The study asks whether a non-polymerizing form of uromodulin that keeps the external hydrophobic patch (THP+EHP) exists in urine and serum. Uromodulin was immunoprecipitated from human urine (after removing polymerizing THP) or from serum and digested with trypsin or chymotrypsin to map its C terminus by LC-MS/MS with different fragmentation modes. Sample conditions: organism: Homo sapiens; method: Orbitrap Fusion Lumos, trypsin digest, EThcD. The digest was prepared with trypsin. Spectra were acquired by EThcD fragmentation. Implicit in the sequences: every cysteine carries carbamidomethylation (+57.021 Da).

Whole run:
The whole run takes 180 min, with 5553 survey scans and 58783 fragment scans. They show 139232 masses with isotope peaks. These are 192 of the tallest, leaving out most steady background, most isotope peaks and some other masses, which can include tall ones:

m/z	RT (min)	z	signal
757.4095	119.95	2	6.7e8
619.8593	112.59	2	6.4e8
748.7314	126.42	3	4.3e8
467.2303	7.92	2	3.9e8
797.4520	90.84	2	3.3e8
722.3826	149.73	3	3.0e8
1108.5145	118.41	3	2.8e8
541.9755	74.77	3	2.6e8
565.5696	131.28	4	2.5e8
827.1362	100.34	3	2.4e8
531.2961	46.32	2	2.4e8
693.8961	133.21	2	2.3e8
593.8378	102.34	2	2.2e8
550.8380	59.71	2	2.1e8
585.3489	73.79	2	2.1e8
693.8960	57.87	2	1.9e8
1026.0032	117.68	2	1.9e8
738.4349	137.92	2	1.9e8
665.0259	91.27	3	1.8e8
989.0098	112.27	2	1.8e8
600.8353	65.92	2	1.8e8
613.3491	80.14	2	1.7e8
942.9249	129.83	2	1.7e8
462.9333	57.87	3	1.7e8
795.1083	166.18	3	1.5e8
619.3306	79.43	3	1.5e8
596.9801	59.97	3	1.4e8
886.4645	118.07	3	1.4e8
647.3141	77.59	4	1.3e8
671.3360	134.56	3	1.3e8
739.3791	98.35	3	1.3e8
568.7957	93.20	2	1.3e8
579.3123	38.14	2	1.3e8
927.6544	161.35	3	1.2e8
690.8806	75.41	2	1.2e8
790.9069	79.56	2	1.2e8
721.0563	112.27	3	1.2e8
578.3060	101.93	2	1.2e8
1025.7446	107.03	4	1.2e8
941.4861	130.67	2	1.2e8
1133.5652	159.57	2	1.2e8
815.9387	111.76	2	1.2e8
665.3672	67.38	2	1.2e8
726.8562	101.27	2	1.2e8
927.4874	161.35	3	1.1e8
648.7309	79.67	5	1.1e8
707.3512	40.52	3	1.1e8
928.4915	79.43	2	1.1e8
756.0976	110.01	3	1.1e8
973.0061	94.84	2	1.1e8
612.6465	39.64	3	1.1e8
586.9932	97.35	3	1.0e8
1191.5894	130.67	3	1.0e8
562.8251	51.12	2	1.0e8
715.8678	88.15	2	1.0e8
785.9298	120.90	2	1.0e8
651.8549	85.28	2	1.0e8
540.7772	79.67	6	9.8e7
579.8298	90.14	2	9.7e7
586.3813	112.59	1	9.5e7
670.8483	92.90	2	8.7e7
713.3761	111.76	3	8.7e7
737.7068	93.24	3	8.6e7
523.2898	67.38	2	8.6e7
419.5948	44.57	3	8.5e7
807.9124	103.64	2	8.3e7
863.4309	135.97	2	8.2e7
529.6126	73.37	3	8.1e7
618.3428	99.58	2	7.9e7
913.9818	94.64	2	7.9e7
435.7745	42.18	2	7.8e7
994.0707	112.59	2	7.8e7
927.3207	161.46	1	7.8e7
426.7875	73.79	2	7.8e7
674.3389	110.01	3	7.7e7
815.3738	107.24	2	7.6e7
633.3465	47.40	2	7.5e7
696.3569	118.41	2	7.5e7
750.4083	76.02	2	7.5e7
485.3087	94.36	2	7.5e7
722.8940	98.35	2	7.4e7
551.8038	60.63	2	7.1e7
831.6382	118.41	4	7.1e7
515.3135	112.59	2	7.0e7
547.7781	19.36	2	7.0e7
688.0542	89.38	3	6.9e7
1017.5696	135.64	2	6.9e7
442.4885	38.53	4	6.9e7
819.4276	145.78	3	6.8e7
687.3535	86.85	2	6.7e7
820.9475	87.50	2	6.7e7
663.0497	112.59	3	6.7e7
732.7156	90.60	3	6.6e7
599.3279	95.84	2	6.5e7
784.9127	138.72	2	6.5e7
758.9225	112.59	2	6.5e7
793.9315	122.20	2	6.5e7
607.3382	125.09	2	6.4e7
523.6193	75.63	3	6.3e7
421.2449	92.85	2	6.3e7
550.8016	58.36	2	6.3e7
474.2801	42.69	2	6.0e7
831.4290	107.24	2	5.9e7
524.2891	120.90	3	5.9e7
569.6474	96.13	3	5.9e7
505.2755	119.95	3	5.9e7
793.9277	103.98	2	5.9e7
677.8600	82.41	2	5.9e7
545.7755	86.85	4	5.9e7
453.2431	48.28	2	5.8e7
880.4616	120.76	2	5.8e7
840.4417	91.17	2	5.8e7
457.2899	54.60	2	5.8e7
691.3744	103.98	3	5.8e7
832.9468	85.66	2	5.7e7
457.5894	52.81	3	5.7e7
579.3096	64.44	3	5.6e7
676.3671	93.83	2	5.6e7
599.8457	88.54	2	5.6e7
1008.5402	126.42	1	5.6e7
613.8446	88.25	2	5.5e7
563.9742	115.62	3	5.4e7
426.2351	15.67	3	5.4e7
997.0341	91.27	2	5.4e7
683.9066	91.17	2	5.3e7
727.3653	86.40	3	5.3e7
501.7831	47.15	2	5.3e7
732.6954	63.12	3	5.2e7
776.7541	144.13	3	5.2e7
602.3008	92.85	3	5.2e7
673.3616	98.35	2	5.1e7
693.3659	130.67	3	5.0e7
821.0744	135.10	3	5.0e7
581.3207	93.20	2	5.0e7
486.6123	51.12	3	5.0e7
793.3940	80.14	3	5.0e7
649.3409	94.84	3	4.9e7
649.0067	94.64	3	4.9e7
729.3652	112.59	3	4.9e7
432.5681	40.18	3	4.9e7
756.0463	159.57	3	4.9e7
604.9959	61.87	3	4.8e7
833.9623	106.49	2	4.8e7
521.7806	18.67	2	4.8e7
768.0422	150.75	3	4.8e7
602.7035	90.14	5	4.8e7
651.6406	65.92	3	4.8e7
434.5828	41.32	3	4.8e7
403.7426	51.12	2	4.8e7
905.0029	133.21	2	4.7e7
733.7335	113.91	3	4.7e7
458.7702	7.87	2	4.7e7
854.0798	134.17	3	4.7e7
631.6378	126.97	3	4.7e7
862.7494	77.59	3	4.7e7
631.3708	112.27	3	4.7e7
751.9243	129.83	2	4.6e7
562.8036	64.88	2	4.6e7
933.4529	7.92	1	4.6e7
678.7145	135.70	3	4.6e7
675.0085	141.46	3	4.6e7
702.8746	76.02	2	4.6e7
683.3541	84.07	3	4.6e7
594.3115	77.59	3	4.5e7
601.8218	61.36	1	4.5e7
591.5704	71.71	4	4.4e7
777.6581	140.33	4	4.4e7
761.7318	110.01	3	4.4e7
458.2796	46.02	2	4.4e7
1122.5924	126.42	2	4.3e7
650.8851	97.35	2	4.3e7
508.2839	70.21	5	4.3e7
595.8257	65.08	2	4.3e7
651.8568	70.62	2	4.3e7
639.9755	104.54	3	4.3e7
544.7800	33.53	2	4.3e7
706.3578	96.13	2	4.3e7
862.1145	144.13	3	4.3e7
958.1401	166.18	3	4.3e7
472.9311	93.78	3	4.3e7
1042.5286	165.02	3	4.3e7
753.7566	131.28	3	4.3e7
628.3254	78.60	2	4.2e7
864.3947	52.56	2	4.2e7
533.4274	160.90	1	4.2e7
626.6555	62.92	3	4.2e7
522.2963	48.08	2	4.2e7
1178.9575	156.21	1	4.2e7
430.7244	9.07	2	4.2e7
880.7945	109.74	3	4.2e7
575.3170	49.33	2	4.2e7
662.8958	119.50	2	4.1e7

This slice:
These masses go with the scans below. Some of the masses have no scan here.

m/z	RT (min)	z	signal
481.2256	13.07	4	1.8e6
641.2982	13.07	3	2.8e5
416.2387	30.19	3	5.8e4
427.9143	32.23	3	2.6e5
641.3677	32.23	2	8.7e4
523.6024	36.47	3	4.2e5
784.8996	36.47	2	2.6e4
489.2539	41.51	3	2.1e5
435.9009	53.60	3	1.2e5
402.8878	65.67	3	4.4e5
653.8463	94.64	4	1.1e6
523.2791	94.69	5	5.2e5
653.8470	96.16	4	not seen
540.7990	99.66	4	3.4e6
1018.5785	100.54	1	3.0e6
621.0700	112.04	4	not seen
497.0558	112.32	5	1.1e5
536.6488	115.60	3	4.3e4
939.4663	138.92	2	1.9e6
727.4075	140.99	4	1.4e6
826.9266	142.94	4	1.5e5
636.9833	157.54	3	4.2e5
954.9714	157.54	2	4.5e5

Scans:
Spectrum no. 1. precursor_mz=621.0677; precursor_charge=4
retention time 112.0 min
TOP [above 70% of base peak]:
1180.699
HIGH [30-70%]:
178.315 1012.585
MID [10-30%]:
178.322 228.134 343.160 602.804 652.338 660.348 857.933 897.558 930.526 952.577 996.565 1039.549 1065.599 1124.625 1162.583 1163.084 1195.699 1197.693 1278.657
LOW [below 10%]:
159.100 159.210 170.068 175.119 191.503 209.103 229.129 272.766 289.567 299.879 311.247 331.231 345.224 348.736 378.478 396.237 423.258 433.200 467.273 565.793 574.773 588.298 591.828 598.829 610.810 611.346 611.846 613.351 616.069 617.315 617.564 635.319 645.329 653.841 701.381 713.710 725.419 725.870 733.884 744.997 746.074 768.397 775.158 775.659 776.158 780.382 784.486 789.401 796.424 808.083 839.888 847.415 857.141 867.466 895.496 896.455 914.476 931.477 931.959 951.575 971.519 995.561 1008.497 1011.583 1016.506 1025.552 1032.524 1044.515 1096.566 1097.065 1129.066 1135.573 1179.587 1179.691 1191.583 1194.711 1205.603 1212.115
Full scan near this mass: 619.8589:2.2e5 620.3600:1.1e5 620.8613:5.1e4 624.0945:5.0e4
Candidates, best first:
  AHLGAQPPNEFVALDHLLHDMR, 99%
What each peak is: c12 at 1278.657, y11 2+ at 660.348, z10 2+ at 602.804, c16 2+ at 857.933, c19 2+ at 1039.549, z11 2+ at 652.338, c11 at 1179.587, y17 2+ at 1016.506, y1 at 175.119, z17 2+ at 1008.497, z6 at 768.397, z12 2+ at 725.870, z14 2+ at 847.415, c20 2+ at 1097.065, c10 at 1032.524, c5 at 467.273, y16 3+ at 635.319, y21 2+ at 1205.603, c17 2+ at 914.476, z20 2+ at 1129.066, c15 2+ at 789.401, y10 2+ at 610.810, y12 2+ at 733.884, c4 at 396.237, z1 at 159.100, b2 at 209.103

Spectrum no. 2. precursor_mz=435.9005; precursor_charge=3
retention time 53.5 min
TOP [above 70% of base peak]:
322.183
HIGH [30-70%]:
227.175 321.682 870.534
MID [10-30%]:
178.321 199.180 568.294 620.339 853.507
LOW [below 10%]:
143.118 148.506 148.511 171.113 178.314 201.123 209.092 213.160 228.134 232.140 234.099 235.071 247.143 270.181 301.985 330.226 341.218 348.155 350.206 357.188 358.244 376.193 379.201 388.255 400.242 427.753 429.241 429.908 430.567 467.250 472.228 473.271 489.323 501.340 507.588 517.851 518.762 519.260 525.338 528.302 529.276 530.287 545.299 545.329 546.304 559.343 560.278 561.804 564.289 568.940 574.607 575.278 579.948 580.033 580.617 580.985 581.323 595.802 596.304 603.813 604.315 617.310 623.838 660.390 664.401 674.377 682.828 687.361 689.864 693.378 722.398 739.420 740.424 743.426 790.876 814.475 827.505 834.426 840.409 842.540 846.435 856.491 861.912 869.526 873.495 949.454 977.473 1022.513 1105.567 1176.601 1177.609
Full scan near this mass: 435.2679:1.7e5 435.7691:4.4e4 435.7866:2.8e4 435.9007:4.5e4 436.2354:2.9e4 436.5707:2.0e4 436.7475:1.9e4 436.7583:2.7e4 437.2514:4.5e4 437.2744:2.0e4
Candidates, best first:
  VAVADFEPMKAK, 90%
What each peak is: c6 at 620.339, y10 2+ at 568.294, z6 at 687.361, c9 at 977.473, z8 at 949.454, b2 at 171.113, z11 2+ isotope at 596.304, z7 at 834.426, z11 2+ at 595.802, c10 at 1105.567, c5 at 473.271, c8 at 846.435, z10 2+ at 560.278, z3 at 330.226, y11 2+ at 603.813, y2-NH3 at 201.123, c4 at 358.244, y9 2+ isotope at 519.260, y9 2+ at 518.762, c11 at 1176.601, b4 at 341.218, a2 at 143.118, b3 at 270.181

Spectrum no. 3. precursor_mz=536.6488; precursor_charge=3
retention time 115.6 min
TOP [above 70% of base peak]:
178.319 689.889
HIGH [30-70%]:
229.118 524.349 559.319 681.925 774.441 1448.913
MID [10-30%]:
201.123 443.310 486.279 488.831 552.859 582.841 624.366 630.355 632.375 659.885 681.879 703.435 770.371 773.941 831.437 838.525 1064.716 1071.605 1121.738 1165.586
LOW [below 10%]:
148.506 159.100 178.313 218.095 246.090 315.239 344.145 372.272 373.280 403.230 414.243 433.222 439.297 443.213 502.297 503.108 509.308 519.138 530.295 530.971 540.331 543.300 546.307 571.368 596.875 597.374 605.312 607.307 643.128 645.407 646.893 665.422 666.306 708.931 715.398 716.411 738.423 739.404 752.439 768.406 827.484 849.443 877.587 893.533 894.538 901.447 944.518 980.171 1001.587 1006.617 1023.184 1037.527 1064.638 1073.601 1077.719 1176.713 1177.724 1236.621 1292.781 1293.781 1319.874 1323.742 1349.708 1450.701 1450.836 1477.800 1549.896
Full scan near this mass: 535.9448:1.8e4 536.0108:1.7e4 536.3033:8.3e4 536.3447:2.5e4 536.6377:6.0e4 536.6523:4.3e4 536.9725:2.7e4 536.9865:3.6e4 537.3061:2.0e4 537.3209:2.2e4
Candidates, best first:
  NMGLLGLDLLPPAKR, 90%
What each peak is: y13 2+ at 681.925, c8 at 831.437, b2 at 246.090, y11 2+ isotope at 597.374, z12 2+ at 645.407, c14 at 1450.836, z8+H at 894.538, c7 at 716.411, y11 2+ at 596.875, y10 2+ at 540.331, c9 at 944.518, parent-NH3 3+ at 530.971, a2 at 218.095, c5 at 546.307, z8 at 893.533, z11+H at 1177.724, z6 at 665.422, z1 at 159.100, z11 at 1176.713, c7-H at 715.398, c4 at 433.222, z10+H at 1064.638, z9 at 1006.617

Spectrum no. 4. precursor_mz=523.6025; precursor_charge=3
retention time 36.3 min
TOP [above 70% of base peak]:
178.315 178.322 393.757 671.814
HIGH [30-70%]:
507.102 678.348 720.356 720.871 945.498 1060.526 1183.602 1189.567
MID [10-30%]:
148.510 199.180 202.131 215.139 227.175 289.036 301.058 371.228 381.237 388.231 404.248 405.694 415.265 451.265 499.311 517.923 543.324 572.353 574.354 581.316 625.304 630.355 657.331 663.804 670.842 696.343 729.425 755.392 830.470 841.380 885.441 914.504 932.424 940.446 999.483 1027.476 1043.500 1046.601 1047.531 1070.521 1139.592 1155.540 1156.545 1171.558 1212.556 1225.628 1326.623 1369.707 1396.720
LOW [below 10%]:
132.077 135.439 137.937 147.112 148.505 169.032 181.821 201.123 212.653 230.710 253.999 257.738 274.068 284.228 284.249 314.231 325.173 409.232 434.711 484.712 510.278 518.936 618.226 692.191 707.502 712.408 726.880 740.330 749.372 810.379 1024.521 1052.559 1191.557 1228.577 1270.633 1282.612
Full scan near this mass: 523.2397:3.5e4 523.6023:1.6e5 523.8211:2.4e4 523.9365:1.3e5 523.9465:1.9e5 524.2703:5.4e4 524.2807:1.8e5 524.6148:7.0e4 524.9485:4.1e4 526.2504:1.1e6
Candidates, best first:
  IINGQSVTDDEHLK, 99%
What each peak is: y12 2+ at 671.814, c11 at 1189.567, c9 at 945.498, c10 at 1060.526, c13 2+ at 720.356, c12 at 1326.623, z3 at 381.237, b2 at 227.175, c5 at 543.324, z10+H at 1156.545, c8 at 830.470, c4 at 415.265, z10 at 1155.540, z9 at 1027.476, z12 2+ at 663.804, parent-NH3 3+ at 517.923, z7 at 841.380, b10 at 1043.500, z11 at 1212.556, c6 at 630.355, z5 at 625.304, y10 at 1171.558, c7 at 729.425, a2 at 199.180, z8 at 940.446, y1 at 147.112, y11 at 1228.577, z4 at 510.278, z6 at 740.330

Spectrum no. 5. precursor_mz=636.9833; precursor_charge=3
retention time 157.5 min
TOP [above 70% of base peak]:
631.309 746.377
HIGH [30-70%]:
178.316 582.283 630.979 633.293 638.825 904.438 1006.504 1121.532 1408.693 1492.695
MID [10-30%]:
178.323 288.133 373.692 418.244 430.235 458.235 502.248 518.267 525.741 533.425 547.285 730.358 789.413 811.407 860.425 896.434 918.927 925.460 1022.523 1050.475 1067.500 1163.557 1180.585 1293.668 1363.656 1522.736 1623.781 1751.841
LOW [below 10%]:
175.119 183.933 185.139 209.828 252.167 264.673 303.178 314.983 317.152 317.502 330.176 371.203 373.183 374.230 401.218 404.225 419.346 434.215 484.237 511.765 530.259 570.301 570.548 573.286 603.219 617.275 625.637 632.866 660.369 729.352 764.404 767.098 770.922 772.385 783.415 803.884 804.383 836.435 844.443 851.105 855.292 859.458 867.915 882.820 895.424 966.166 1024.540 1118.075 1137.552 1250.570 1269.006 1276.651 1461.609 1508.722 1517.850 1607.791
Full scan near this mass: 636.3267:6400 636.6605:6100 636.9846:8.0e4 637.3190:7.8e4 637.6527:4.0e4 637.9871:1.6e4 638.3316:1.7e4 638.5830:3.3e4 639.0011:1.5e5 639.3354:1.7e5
Candidates, best first:
  TWLELEDYILDNTQR, 99%
What each peak is: parent-NH3 3+ at 631.309, y6 at 746.377, c11 at 1408.693, y5 at 633.293, parent-H2O 3+ at 630.979, c7 at 904.438, z8 at 1006.504, z9 at 1121.532, z12 at 1492.695, c4 at 547.285, c14 at 1751.841, b8 at 1050.475, c12 at 1522.736, c6 at 789.413, z11 at 1363.656, b9 at 1163.557, c3 at 418.244, y8 at 1022.523, z4 at 502.248, y6 2+ at 373.692, b2 at 288.133, c10 at 1293.668, y13 2+ at 811.407, z6 at 730.358, y7 2+ at 430.235, c13 at 1623.781, c8 at 1067.500, c9 at 1180.585, z14 2+ at 896.434, y4 at 518.267, c5 at 660.369, y12 at 1508.722, y1 at 175.119, y3 at 404.225, z10 at 1250.570, y2 at 303.178, y9 at 1137.552, b10 at 1276.651, b6 at 772.385, b3 at 401.218, b4 at 530.259, y6-NH3 at 729.352, y7 at 859.458, z5 at 617.275, y5 2+ at 317.152, y8 2+ at 511.765

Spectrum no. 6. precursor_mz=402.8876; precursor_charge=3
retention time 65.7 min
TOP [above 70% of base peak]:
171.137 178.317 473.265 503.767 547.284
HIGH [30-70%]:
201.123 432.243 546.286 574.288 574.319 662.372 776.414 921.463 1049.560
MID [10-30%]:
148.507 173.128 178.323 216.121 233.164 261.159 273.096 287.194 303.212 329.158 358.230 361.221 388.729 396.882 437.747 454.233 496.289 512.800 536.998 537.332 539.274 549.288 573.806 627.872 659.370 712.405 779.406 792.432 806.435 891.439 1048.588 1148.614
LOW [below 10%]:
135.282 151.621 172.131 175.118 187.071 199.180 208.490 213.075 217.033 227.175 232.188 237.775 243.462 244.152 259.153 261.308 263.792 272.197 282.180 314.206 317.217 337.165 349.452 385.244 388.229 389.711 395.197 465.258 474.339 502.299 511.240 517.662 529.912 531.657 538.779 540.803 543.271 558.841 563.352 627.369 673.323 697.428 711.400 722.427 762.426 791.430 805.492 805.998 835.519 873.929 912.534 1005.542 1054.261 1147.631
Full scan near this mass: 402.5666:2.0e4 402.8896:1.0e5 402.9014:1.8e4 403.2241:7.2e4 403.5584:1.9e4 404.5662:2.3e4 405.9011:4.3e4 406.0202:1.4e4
Candidates, best first:
  LSVDNLFDKR, 99%
What each peak is: y8 2+ at 503.767, y9 2+ at 547.284, c8 at 921.463, z6 at 776.414, c9 at 1049.560, c4 at 432.243, c5 at 546.286, z5 at 662.372, b2 at 201.123, c7 at 806.435, y2 at 303.212, internal LF at 261.159, y7 2+ at 454.233, z7 at 891.439, z4 at 549.288, parent-H2O 3+ at 396.882, a2 at 173.128, y6 at 792.432, z2 at 287.194, internal LF-CO at 233.164, z9 2+ at 539.274, c6 at 659.370, b3-H2O at 282.180, c3 at 317.217, a3 at 272.197, y1 at 175.118

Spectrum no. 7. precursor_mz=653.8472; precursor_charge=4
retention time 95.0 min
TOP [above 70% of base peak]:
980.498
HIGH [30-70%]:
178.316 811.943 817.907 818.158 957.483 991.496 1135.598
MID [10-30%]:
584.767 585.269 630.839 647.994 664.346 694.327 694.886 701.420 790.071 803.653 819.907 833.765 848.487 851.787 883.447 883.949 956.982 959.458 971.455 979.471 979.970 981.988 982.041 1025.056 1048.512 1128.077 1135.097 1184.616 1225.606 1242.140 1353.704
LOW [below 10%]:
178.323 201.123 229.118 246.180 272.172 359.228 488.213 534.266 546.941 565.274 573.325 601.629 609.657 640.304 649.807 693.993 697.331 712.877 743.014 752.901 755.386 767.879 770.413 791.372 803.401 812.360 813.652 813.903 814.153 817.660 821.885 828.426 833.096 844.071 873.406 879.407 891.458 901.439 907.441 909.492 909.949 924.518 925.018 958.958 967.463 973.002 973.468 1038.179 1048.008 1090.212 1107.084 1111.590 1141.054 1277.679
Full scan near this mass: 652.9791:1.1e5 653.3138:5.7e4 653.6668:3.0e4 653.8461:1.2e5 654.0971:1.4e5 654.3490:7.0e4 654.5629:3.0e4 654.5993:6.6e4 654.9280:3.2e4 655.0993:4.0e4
Candidates, best first:
  VELDVKFDFDKAVVKPNSYGDVK, 99%
What each peak is: c20 2+ isotope at 1135.598, z17 2+ isotope at 957.483, c14 2+ at 811.943, z9 at 991.496, z17 2+ at 956.982, z12 2+ at 630.839, c20 2+ at 1135.097, c6 at 701.420, c11 at 1353.704, c7 at 848.487, z16 2+ isotope at 883.949, z21 2+ at 1184.616, c18 2+ at 1025.056, z16 2+ at 883.447, c10 at 1225.606, z20 2+ at 1128.077, c22 2+ at 1242.140, z13 2+ at 694.886, c22 3+ at 828.426, z22 3+ at 833.096, z5 at 565.274, c16 2+ isotope at 925.018, a2 at 201.123, b2 at 229.118, c5 at 573.325, c12 2+ at 712.877, y16 2+ at 891.458, y2 at 246.180, c16 2+ at 924.518, c3 at 359.228

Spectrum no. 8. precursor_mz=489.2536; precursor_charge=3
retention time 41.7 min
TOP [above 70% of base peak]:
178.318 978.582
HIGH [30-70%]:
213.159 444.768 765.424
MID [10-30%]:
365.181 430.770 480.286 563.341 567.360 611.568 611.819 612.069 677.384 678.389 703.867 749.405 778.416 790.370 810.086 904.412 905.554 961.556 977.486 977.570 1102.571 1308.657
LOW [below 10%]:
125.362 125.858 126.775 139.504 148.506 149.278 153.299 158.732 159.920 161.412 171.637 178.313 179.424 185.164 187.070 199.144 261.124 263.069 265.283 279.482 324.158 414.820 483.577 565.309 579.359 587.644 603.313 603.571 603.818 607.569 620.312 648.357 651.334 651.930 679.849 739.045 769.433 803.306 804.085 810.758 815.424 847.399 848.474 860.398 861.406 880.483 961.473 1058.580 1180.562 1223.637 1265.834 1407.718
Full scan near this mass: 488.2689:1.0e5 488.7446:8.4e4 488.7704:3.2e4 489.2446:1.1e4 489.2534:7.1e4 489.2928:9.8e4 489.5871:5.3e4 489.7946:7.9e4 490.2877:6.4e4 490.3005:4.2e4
Candidates, best first:
  YPSDPNVNYIKR, 99%
What each peak is: c8 at 904.412, z4 at 563.341, c11 at 1308.657, c3 at 365.181, z9 at 1102.571, z5+H at 678.389, c7 at 790.370, z5 at 677.384, y4 at 579.359, c10 at 1180.562, parent-NH3 3+ at 483.577, y10 2+ isotope at 603.818, y10 2+ at 603.313, b2 at 261.124

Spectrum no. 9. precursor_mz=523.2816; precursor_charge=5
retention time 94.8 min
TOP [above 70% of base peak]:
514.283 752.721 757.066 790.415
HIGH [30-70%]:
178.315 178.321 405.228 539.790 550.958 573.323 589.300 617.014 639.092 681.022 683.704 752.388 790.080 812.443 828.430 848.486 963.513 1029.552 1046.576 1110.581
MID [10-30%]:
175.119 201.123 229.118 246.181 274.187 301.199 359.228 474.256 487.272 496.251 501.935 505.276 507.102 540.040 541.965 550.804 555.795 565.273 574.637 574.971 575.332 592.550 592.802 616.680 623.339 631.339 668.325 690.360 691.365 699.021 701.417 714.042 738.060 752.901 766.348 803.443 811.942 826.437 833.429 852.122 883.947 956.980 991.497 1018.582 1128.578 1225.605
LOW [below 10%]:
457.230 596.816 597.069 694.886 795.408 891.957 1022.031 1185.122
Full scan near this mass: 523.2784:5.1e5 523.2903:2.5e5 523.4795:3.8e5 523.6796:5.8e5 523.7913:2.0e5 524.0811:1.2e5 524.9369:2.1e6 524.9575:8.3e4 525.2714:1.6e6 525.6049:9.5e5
Same neutral mass as scan 7, at another charge and at about the same time. The peaks in common include that scan's c10, c14 2+, c22 3+, y2, z5, z9, z13 2+ and z17 2+.
Candidates, best first:
  VELDVKFDFDKAVVKPNSYGDVK, 90%
What each peak is: z21 3+ isotope at 790.415, c20 3+ at 757.066, z15 3+ at 550.958, z18 3+ at 681.022, c8 at 963.513, z21 3+ at 790.080, c16 3+ isotope at 617.014, c5 at 573.323, c7 at 848.486, c9 at 1110.581, z16 3+ at 589.300, c22 3+ at 828.430, c18 3+ at 683.704, z9 2+ at 496.251, z14 3+ at 501.935, b2 at 229.118, c16 3+ at 616.680, z7 at 766.348, c3 at 359.228, z5 at 565.273, c14 2+ at 811.942, c19 3+ at 738.060, z19 3+ at 714.042, a2 at 201.123, z9 at 991.497, c9 2+ at 555.795, c10 at 1225.605, c6 at 701.417, y2 at 246.181, c4 at 474.256, y6 at 668.325, z17 2+ at 956.980, b4 at 457.230, z13 2+ at 694.886
Probable second peptide in the scan: ELLDGLMVR (2+), giving y1 at 175.119, y2 at 274.187, y3 at 405.228, y5 at 575.332, y6 at 690.360, y7 at 803.443

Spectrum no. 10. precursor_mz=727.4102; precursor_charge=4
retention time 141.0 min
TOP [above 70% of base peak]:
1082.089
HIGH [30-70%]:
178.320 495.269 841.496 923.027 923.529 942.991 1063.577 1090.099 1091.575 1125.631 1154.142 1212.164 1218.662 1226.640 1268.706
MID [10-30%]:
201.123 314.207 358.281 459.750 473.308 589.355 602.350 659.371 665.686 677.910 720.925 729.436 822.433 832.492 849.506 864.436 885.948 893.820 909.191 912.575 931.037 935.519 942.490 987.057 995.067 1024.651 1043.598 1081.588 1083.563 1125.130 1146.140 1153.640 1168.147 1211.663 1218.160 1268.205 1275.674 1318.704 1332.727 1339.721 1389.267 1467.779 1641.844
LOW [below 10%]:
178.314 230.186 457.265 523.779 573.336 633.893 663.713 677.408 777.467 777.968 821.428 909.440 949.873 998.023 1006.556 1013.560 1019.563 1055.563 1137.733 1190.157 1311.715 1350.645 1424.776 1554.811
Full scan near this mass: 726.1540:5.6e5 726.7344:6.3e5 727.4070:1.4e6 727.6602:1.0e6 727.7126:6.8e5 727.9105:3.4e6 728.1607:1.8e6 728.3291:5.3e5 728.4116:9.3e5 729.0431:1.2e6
Candidates, best first:
  VLKDEGYIAGYQISSEIKPLLSIELK, 99%
What each peak is: z16 2+ isotope at 923.529, c23 2+ isotope at 1268.706, z22 2+ isotope at 1218.662, c17 2+ isotope at 942.991, z15 2+ at 841.496, z16 2+ at 923.027, c10 at 1063.577, z20 2+ isotope at 1125.631, c22 2+ isotope at 1212.164, c11 at 1226.640, z21 2+ isotope at 1154.142, b9 2+ at 495.269, c17 2+ at 942.490, z23 2+ at 1275.674, y16 2+ at 931.037, c24 2+ at 1332.727, c25 2+ at 1389.267, c23 2+ at 1268.205, c5 at 602.350, z9 at 1024.651, c4 at 473.308, z22 2+ at 1218.160, z20 2+ at 1125.130, c22 2+ at 1211.663, c21 2+ at 1168.147, y18 2+ at 995.067, z24 2+ at 1339.721, internal LLS at 314.207, c13 at 1467.779, z13 2+ at 720.925, b8 2+ at 459.750, z21 2+ at 1153.640, c16 2+ at 885.948, c6 at 659.371, z18 2+ at 987.057, c7 at 822.433, y5 at 589.355, z19 2+ at 1043.598, c3 at 358.281, b18 3+ at 665.686, c8 at 935.519, y15 2+ at 849.506, c15 at 1641.844, internal IS at 201.123, y8 at 912.575, z12 2+ isotope at 677.910, c15 2+ at 821.428, y18 3+ at 663.713, c14 at 1554.811, z11 2+ at 633.893, b10 2+ at 523.779, c9 at 1006.556, z10 at 1137.733, z14 2+ isotope at 777.968, c2 at 230.186, z14 2+ at 777.467, z12 2+ at 677.408, b18 2+ at 998.023, z5 at 573.336

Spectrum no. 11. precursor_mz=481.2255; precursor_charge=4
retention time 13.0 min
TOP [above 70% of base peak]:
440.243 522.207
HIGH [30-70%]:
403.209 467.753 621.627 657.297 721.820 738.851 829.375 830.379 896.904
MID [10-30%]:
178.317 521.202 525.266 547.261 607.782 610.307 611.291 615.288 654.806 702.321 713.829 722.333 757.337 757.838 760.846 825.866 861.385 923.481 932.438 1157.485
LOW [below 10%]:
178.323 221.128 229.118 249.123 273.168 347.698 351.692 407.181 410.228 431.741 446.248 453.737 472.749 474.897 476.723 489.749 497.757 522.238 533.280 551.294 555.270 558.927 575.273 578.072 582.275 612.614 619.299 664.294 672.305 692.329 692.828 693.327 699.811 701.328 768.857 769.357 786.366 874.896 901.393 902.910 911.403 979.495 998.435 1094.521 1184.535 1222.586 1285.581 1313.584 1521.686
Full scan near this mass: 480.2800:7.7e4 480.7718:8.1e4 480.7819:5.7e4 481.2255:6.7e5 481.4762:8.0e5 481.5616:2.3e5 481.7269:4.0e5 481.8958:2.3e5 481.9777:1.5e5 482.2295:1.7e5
Candidates, best first:
  TFHDPSQDDPREAHAAK, 99%
What each peak is: y8 2+ at 440.243, b9 2+ at 522.207, c7 at 830.379, c11 2+ at 657.297, c16 2+ at 896.904, c12 2+ at 721.820, z15 2+ at 829.375, c3 at 403.209, z14 2+ at 760.846, c14 2+ at 825.866, z6 at 610.307, c6 at 702.321, z10 2+ at 547.261, z11 2+ at 611.291, c15 2+ at 861.385, c13 2+ isotope at 757.838, z12 2+ at 654.806, c13 2+ at 757.337, c5 at 615.288, c10 at 1157.485, z3 at 273.168, a2 at 221.128, y11 2+ at 619.299, b2 at 249.123, z4 at 410.228, y10 2+ at 555.270, z9 2+ at 489.749, z10+H at 1094.521, y9 2+ at 497.757, parent-H2O 4+ at 476.723, z14+H at 1521.686, y14 2+ isotope at 769.357, z9+H at 979.495, c11 at 1313.584, z16 2+ at 902.910, y14 2+ at 768.857, z11+H at 1222.586, b7 2+ at 407.181

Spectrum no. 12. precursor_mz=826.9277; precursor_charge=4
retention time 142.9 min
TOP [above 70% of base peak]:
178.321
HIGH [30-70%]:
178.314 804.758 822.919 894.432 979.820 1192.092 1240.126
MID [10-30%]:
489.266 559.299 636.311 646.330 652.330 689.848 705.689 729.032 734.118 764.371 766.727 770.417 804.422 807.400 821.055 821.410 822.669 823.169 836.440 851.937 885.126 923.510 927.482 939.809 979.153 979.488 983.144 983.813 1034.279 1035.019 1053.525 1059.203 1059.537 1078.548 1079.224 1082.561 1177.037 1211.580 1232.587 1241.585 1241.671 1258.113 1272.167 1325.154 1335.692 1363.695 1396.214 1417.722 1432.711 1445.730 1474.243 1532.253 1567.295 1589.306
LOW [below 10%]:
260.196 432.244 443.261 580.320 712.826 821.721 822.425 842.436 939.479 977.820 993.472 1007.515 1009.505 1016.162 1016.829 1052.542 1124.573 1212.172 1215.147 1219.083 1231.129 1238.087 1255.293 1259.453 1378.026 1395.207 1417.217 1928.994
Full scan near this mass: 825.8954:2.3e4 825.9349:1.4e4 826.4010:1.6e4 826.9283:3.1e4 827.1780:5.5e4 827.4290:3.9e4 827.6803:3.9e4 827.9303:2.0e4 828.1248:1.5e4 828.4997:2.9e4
Candidates, best first:
  IPNTHLVMHGSSSVPQEWLAIINQYGGDIK, 99%
What each peak is: b22 3+ isotope at 804.758, z22 2+ at 1192.092, y8 at 894.432, parent-NH3 4+ isotope at 822.919, parent-NH3 4+ 2nd isotope at 823.169, y19 2+ at 1059.537, c27 2+ at 1474.243, parent-NH3 4+ at 822.669, b25 3+ isotope at 939.809, c24 2+ at 1335.692, b21 3+ at 766.727, c25 2+ isotope at 1417.722, z25 2+ at 1363.695, b29 3+ at 1053.525, b22 3+ at 804.422, z6 at 636.311, y5 at 489.266, z7 at 764.371, c8 at 923.510, c16 2+ at 851.937, y6 at 652.330, c12 2+ at 646.330, c10 2+ at 559.299, b24 3+ at 885.126, c13 2+ at 689.848, b10-H2O at 1082.561, c29 3+ at 1059.203, b20 3+ at 729.032, c26 2+ at 1445.730, b25 3+ at 939.479, c25 2+ at 1417.217, c4 at 443.261, b23 3+ at 842.436, c5 at 580.320, y9 at 1007.515, y4 at 432.244, parent-H2O 4+ at 822.425, c18 2+ at 1009.505, y2 at 260.196

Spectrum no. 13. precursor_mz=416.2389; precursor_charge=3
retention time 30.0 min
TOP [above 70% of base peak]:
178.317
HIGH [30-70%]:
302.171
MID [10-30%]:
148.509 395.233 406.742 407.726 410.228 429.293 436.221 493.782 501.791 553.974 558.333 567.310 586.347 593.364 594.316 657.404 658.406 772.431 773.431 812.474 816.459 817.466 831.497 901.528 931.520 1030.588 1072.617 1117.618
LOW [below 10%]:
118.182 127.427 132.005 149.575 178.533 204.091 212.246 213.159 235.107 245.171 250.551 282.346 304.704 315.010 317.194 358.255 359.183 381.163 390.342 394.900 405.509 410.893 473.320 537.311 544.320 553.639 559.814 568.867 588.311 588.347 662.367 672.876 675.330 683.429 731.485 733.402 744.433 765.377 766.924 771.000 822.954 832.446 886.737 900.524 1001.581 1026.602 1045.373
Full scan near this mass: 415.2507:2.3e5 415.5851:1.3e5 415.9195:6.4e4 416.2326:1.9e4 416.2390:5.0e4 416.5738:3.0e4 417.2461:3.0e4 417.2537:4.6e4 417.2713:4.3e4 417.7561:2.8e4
Candidates, best first:
  LMRPAM[+15.9949]VVVSK, 95%
What each peak is: c8 at 931.520, z9 2+ at 493.782, c5 at 586.347, y9 2+ at 501.791, c9 at 1030.588, y10 2+ at 567.310, c10 at 1117.618, z7 at 733.402, c7 at 832.446, z6 at 662.367, z3 at 317.194

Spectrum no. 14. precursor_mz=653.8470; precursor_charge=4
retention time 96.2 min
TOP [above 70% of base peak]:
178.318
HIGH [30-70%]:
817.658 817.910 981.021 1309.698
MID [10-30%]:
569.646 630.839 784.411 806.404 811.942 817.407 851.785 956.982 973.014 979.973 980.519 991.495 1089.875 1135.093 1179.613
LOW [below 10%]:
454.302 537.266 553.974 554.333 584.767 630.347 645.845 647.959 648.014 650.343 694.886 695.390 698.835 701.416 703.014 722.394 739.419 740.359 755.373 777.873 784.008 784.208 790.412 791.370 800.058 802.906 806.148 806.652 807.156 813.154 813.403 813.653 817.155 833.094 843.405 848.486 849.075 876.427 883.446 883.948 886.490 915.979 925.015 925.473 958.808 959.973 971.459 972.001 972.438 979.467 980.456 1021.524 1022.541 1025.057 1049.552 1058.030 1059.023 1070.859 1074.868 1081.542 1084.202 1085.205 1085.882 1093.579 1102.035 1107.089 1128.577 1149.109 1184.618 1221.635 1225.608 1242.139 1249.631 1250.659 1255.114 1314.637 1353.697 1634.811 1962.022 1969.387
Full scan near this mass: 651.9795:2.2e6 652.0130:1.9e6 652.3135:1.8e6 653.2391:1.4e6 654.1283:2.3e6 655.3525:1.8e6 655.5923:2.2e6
The same precursor as scan 7. The peaks in common include that scan's c22 2+, z9, z12 2+, z13 2+, z16 2+, z17 2+, z21 2+ and z22 3+.
Candidates, best first:
  VELDVKFDFDKAVVKPNSYGDVK, 90%
What each peak is: c14 2+ at 811.942, z12 2+ at 630.839, z17 2+ at 956.982, z9 at 991.495, c20 2+ at 1135.093, z16 2+ isotope at 883.948, z21 2+ at 1184.618, c6 at 701.416, c11 at 1353.697, c7 at 848.486, c10 at 1225.608, z22 3+ at 833.094, c22 2+ at 1242.139, z13 2+ isotope at 695.390, z13 2+ at 694.886, z16 2+ at 883.446, c18 2+ at 1025.057

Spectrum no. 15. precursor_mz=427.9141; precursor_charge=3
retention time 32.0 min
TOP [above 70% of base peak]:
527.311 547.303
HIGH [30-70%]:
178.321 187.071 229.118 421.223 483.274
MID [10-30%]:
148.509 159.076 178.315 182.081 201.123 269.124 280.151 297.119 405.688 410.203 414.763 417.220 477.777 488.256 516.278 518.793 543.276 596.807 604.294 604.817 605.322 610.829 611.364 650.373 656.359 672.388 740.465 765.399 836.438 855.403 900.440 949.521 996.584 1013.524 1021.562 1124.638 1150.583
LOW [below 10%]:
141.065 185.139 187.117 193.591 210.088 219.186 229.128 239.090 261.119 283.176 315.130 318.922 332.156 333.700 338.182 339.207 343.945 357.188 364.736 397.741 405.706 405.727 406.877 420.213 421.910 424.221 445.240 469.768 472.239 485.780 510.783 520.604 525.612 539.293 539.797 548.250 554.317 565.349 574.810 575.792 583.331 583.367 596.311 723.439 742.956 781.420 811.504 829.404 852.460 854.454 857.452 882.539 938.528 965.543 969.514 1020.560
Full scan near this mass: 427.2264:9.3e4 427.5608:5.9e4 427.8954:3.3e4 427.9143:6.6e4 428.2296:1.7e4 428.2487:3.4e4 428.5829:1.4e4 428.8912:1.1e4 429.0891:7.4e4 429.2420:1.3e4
Candidates, best first:
  DLVKPGLAANQR, 99%
What each peak is: y10 2+ at 527.311, b2 at 229.118, a2 at 201.123, c11 at 1124.638, z6 at 656.359, c10 at 996.584, y10-NH3 2+ at 518.793, c7 at 740.465, z5 at 543.276, y9 2+ at 477.777, y4 at 488.256, y3 at 417.220, y5 2+ at 280.151, c8 at 811.504, z4 at 472.239, c9 at 882.539, z9 2+ at 469.768, parent-H2O 3+ at 421.910, b8 2+ at 397.741, b7 at 723.439, internal KPG at 283.176, z9 at 938.528
Probable second peptide in the scan: ADGALADTPALHK (3+), giving b2 at 187.071, b4 at 315.130, y5 at 565.349, y7 at 781.420, y8 at 852.460, y9 at 965.543

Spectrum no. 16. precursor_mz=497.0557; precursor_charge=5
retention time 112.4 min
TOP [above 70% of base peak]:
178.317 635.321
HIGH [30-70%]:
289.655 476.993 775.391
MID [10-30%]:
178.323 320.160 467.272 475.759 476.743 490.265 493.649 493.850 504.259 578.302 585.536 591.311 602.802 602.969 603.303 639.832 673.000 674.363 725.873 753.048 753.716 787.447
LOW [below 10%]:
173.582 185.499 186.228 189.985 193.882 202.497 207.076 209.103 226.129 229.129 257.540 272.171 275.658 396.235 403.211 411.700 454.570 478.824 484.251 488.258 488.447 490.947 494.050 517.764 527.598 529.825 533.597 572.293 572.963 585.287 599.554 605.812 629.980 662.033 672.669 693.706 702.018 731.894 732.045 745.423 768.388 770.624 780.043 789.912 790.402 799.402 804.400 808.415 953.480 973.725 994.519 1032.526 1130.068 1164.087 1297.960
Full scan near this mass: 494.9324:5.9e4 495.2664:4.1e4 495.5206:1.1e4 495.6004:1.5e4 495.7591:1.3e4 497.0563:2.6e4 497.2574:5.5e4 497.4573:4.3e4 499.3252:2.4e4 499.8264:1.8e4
The same neutral mass as scan 1, at another charge and at about the same time. The peaks in common include scan 1's b2, c4, c5, c10, y16 3+, z6, z10 2+ and z12 2+.
Candidates, best first:
  AHLGAQPPNEFVALDHLLHDMR, 99%
What each peak is: y16 3+ at 635.321, b6 2+ at 289.655, c21 3+ at 775.391, parent-NH3 5+ isotope at 493.850, c12 2+ at 639.832, b6 at 578.302, y15 3+ isotope at 603.303, z20 3+ at 753.048, z17 3+ isotope at 673.000, z10 2+ at 602.802, y15 3+ at 602.969, c5 at 467.272, z12 2+ at 725.873, parent-NH3 5+ at 493.649, c16 3+ at 572.293, parent-NH3 5+ 2nd isotope at 494.050, z6 at 768.388, c14 2+ at 731.894, c4 at 396.235, z12 3+ at 484.251, z17 3+ at 672.669, z16 3+ at 629.980, b2 at 209.103, c10 at 1032.526, c2 at 226.129

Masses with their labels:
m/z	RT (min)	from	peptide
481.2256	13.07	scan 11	TFHDPSQDDPREAHAAK
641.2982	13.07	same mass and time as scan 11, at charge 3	TFHDPSQDDPREAHAAK
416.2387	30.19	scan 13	LMRPAM[+15.9949]VVVSK
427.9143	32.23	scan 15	DLVKPGLAANQR
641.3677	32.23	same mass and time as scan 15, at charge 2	DLVKPGLAANQR
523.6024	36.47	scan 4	IINGQSVTDDEHLK
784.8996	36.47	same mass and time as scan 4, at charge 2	IINGQSVTDDEHLK
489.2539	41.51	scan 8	YPSDPNVNYIKR
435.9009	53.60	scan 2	VAVADFEPMKAK
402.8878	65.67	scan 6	LSVDNLFDKR
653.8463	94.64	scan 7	VELDVKFDFDKAVVKPNSYGDVK
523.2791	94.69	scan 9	VELDVKFDFDKAVVKPNSYGDVK
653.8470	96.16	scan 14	VELDVKFDFDKAVVKPNSYGDVK
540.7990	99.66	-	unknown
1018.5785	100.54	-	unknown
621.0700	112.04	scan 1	AHLGAQPPNEFVALDHLLHDMR
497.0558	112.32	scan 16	AHLGAQPPNEFVALDHLLHDMR
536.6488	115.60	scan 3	NMGLLGLDLLPPAKR
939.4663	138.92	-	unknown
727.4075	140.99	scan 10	VLKDEGYIAGYQISSEIKPLLSIELK
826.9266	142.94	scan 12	IPNTHLVMHGSSSVPQEWLAIINQYGGDIK
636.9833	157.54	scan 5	TWLELEDYILDNTQR
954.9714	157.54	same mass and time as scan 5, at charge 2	TWLELEDYILDNTQR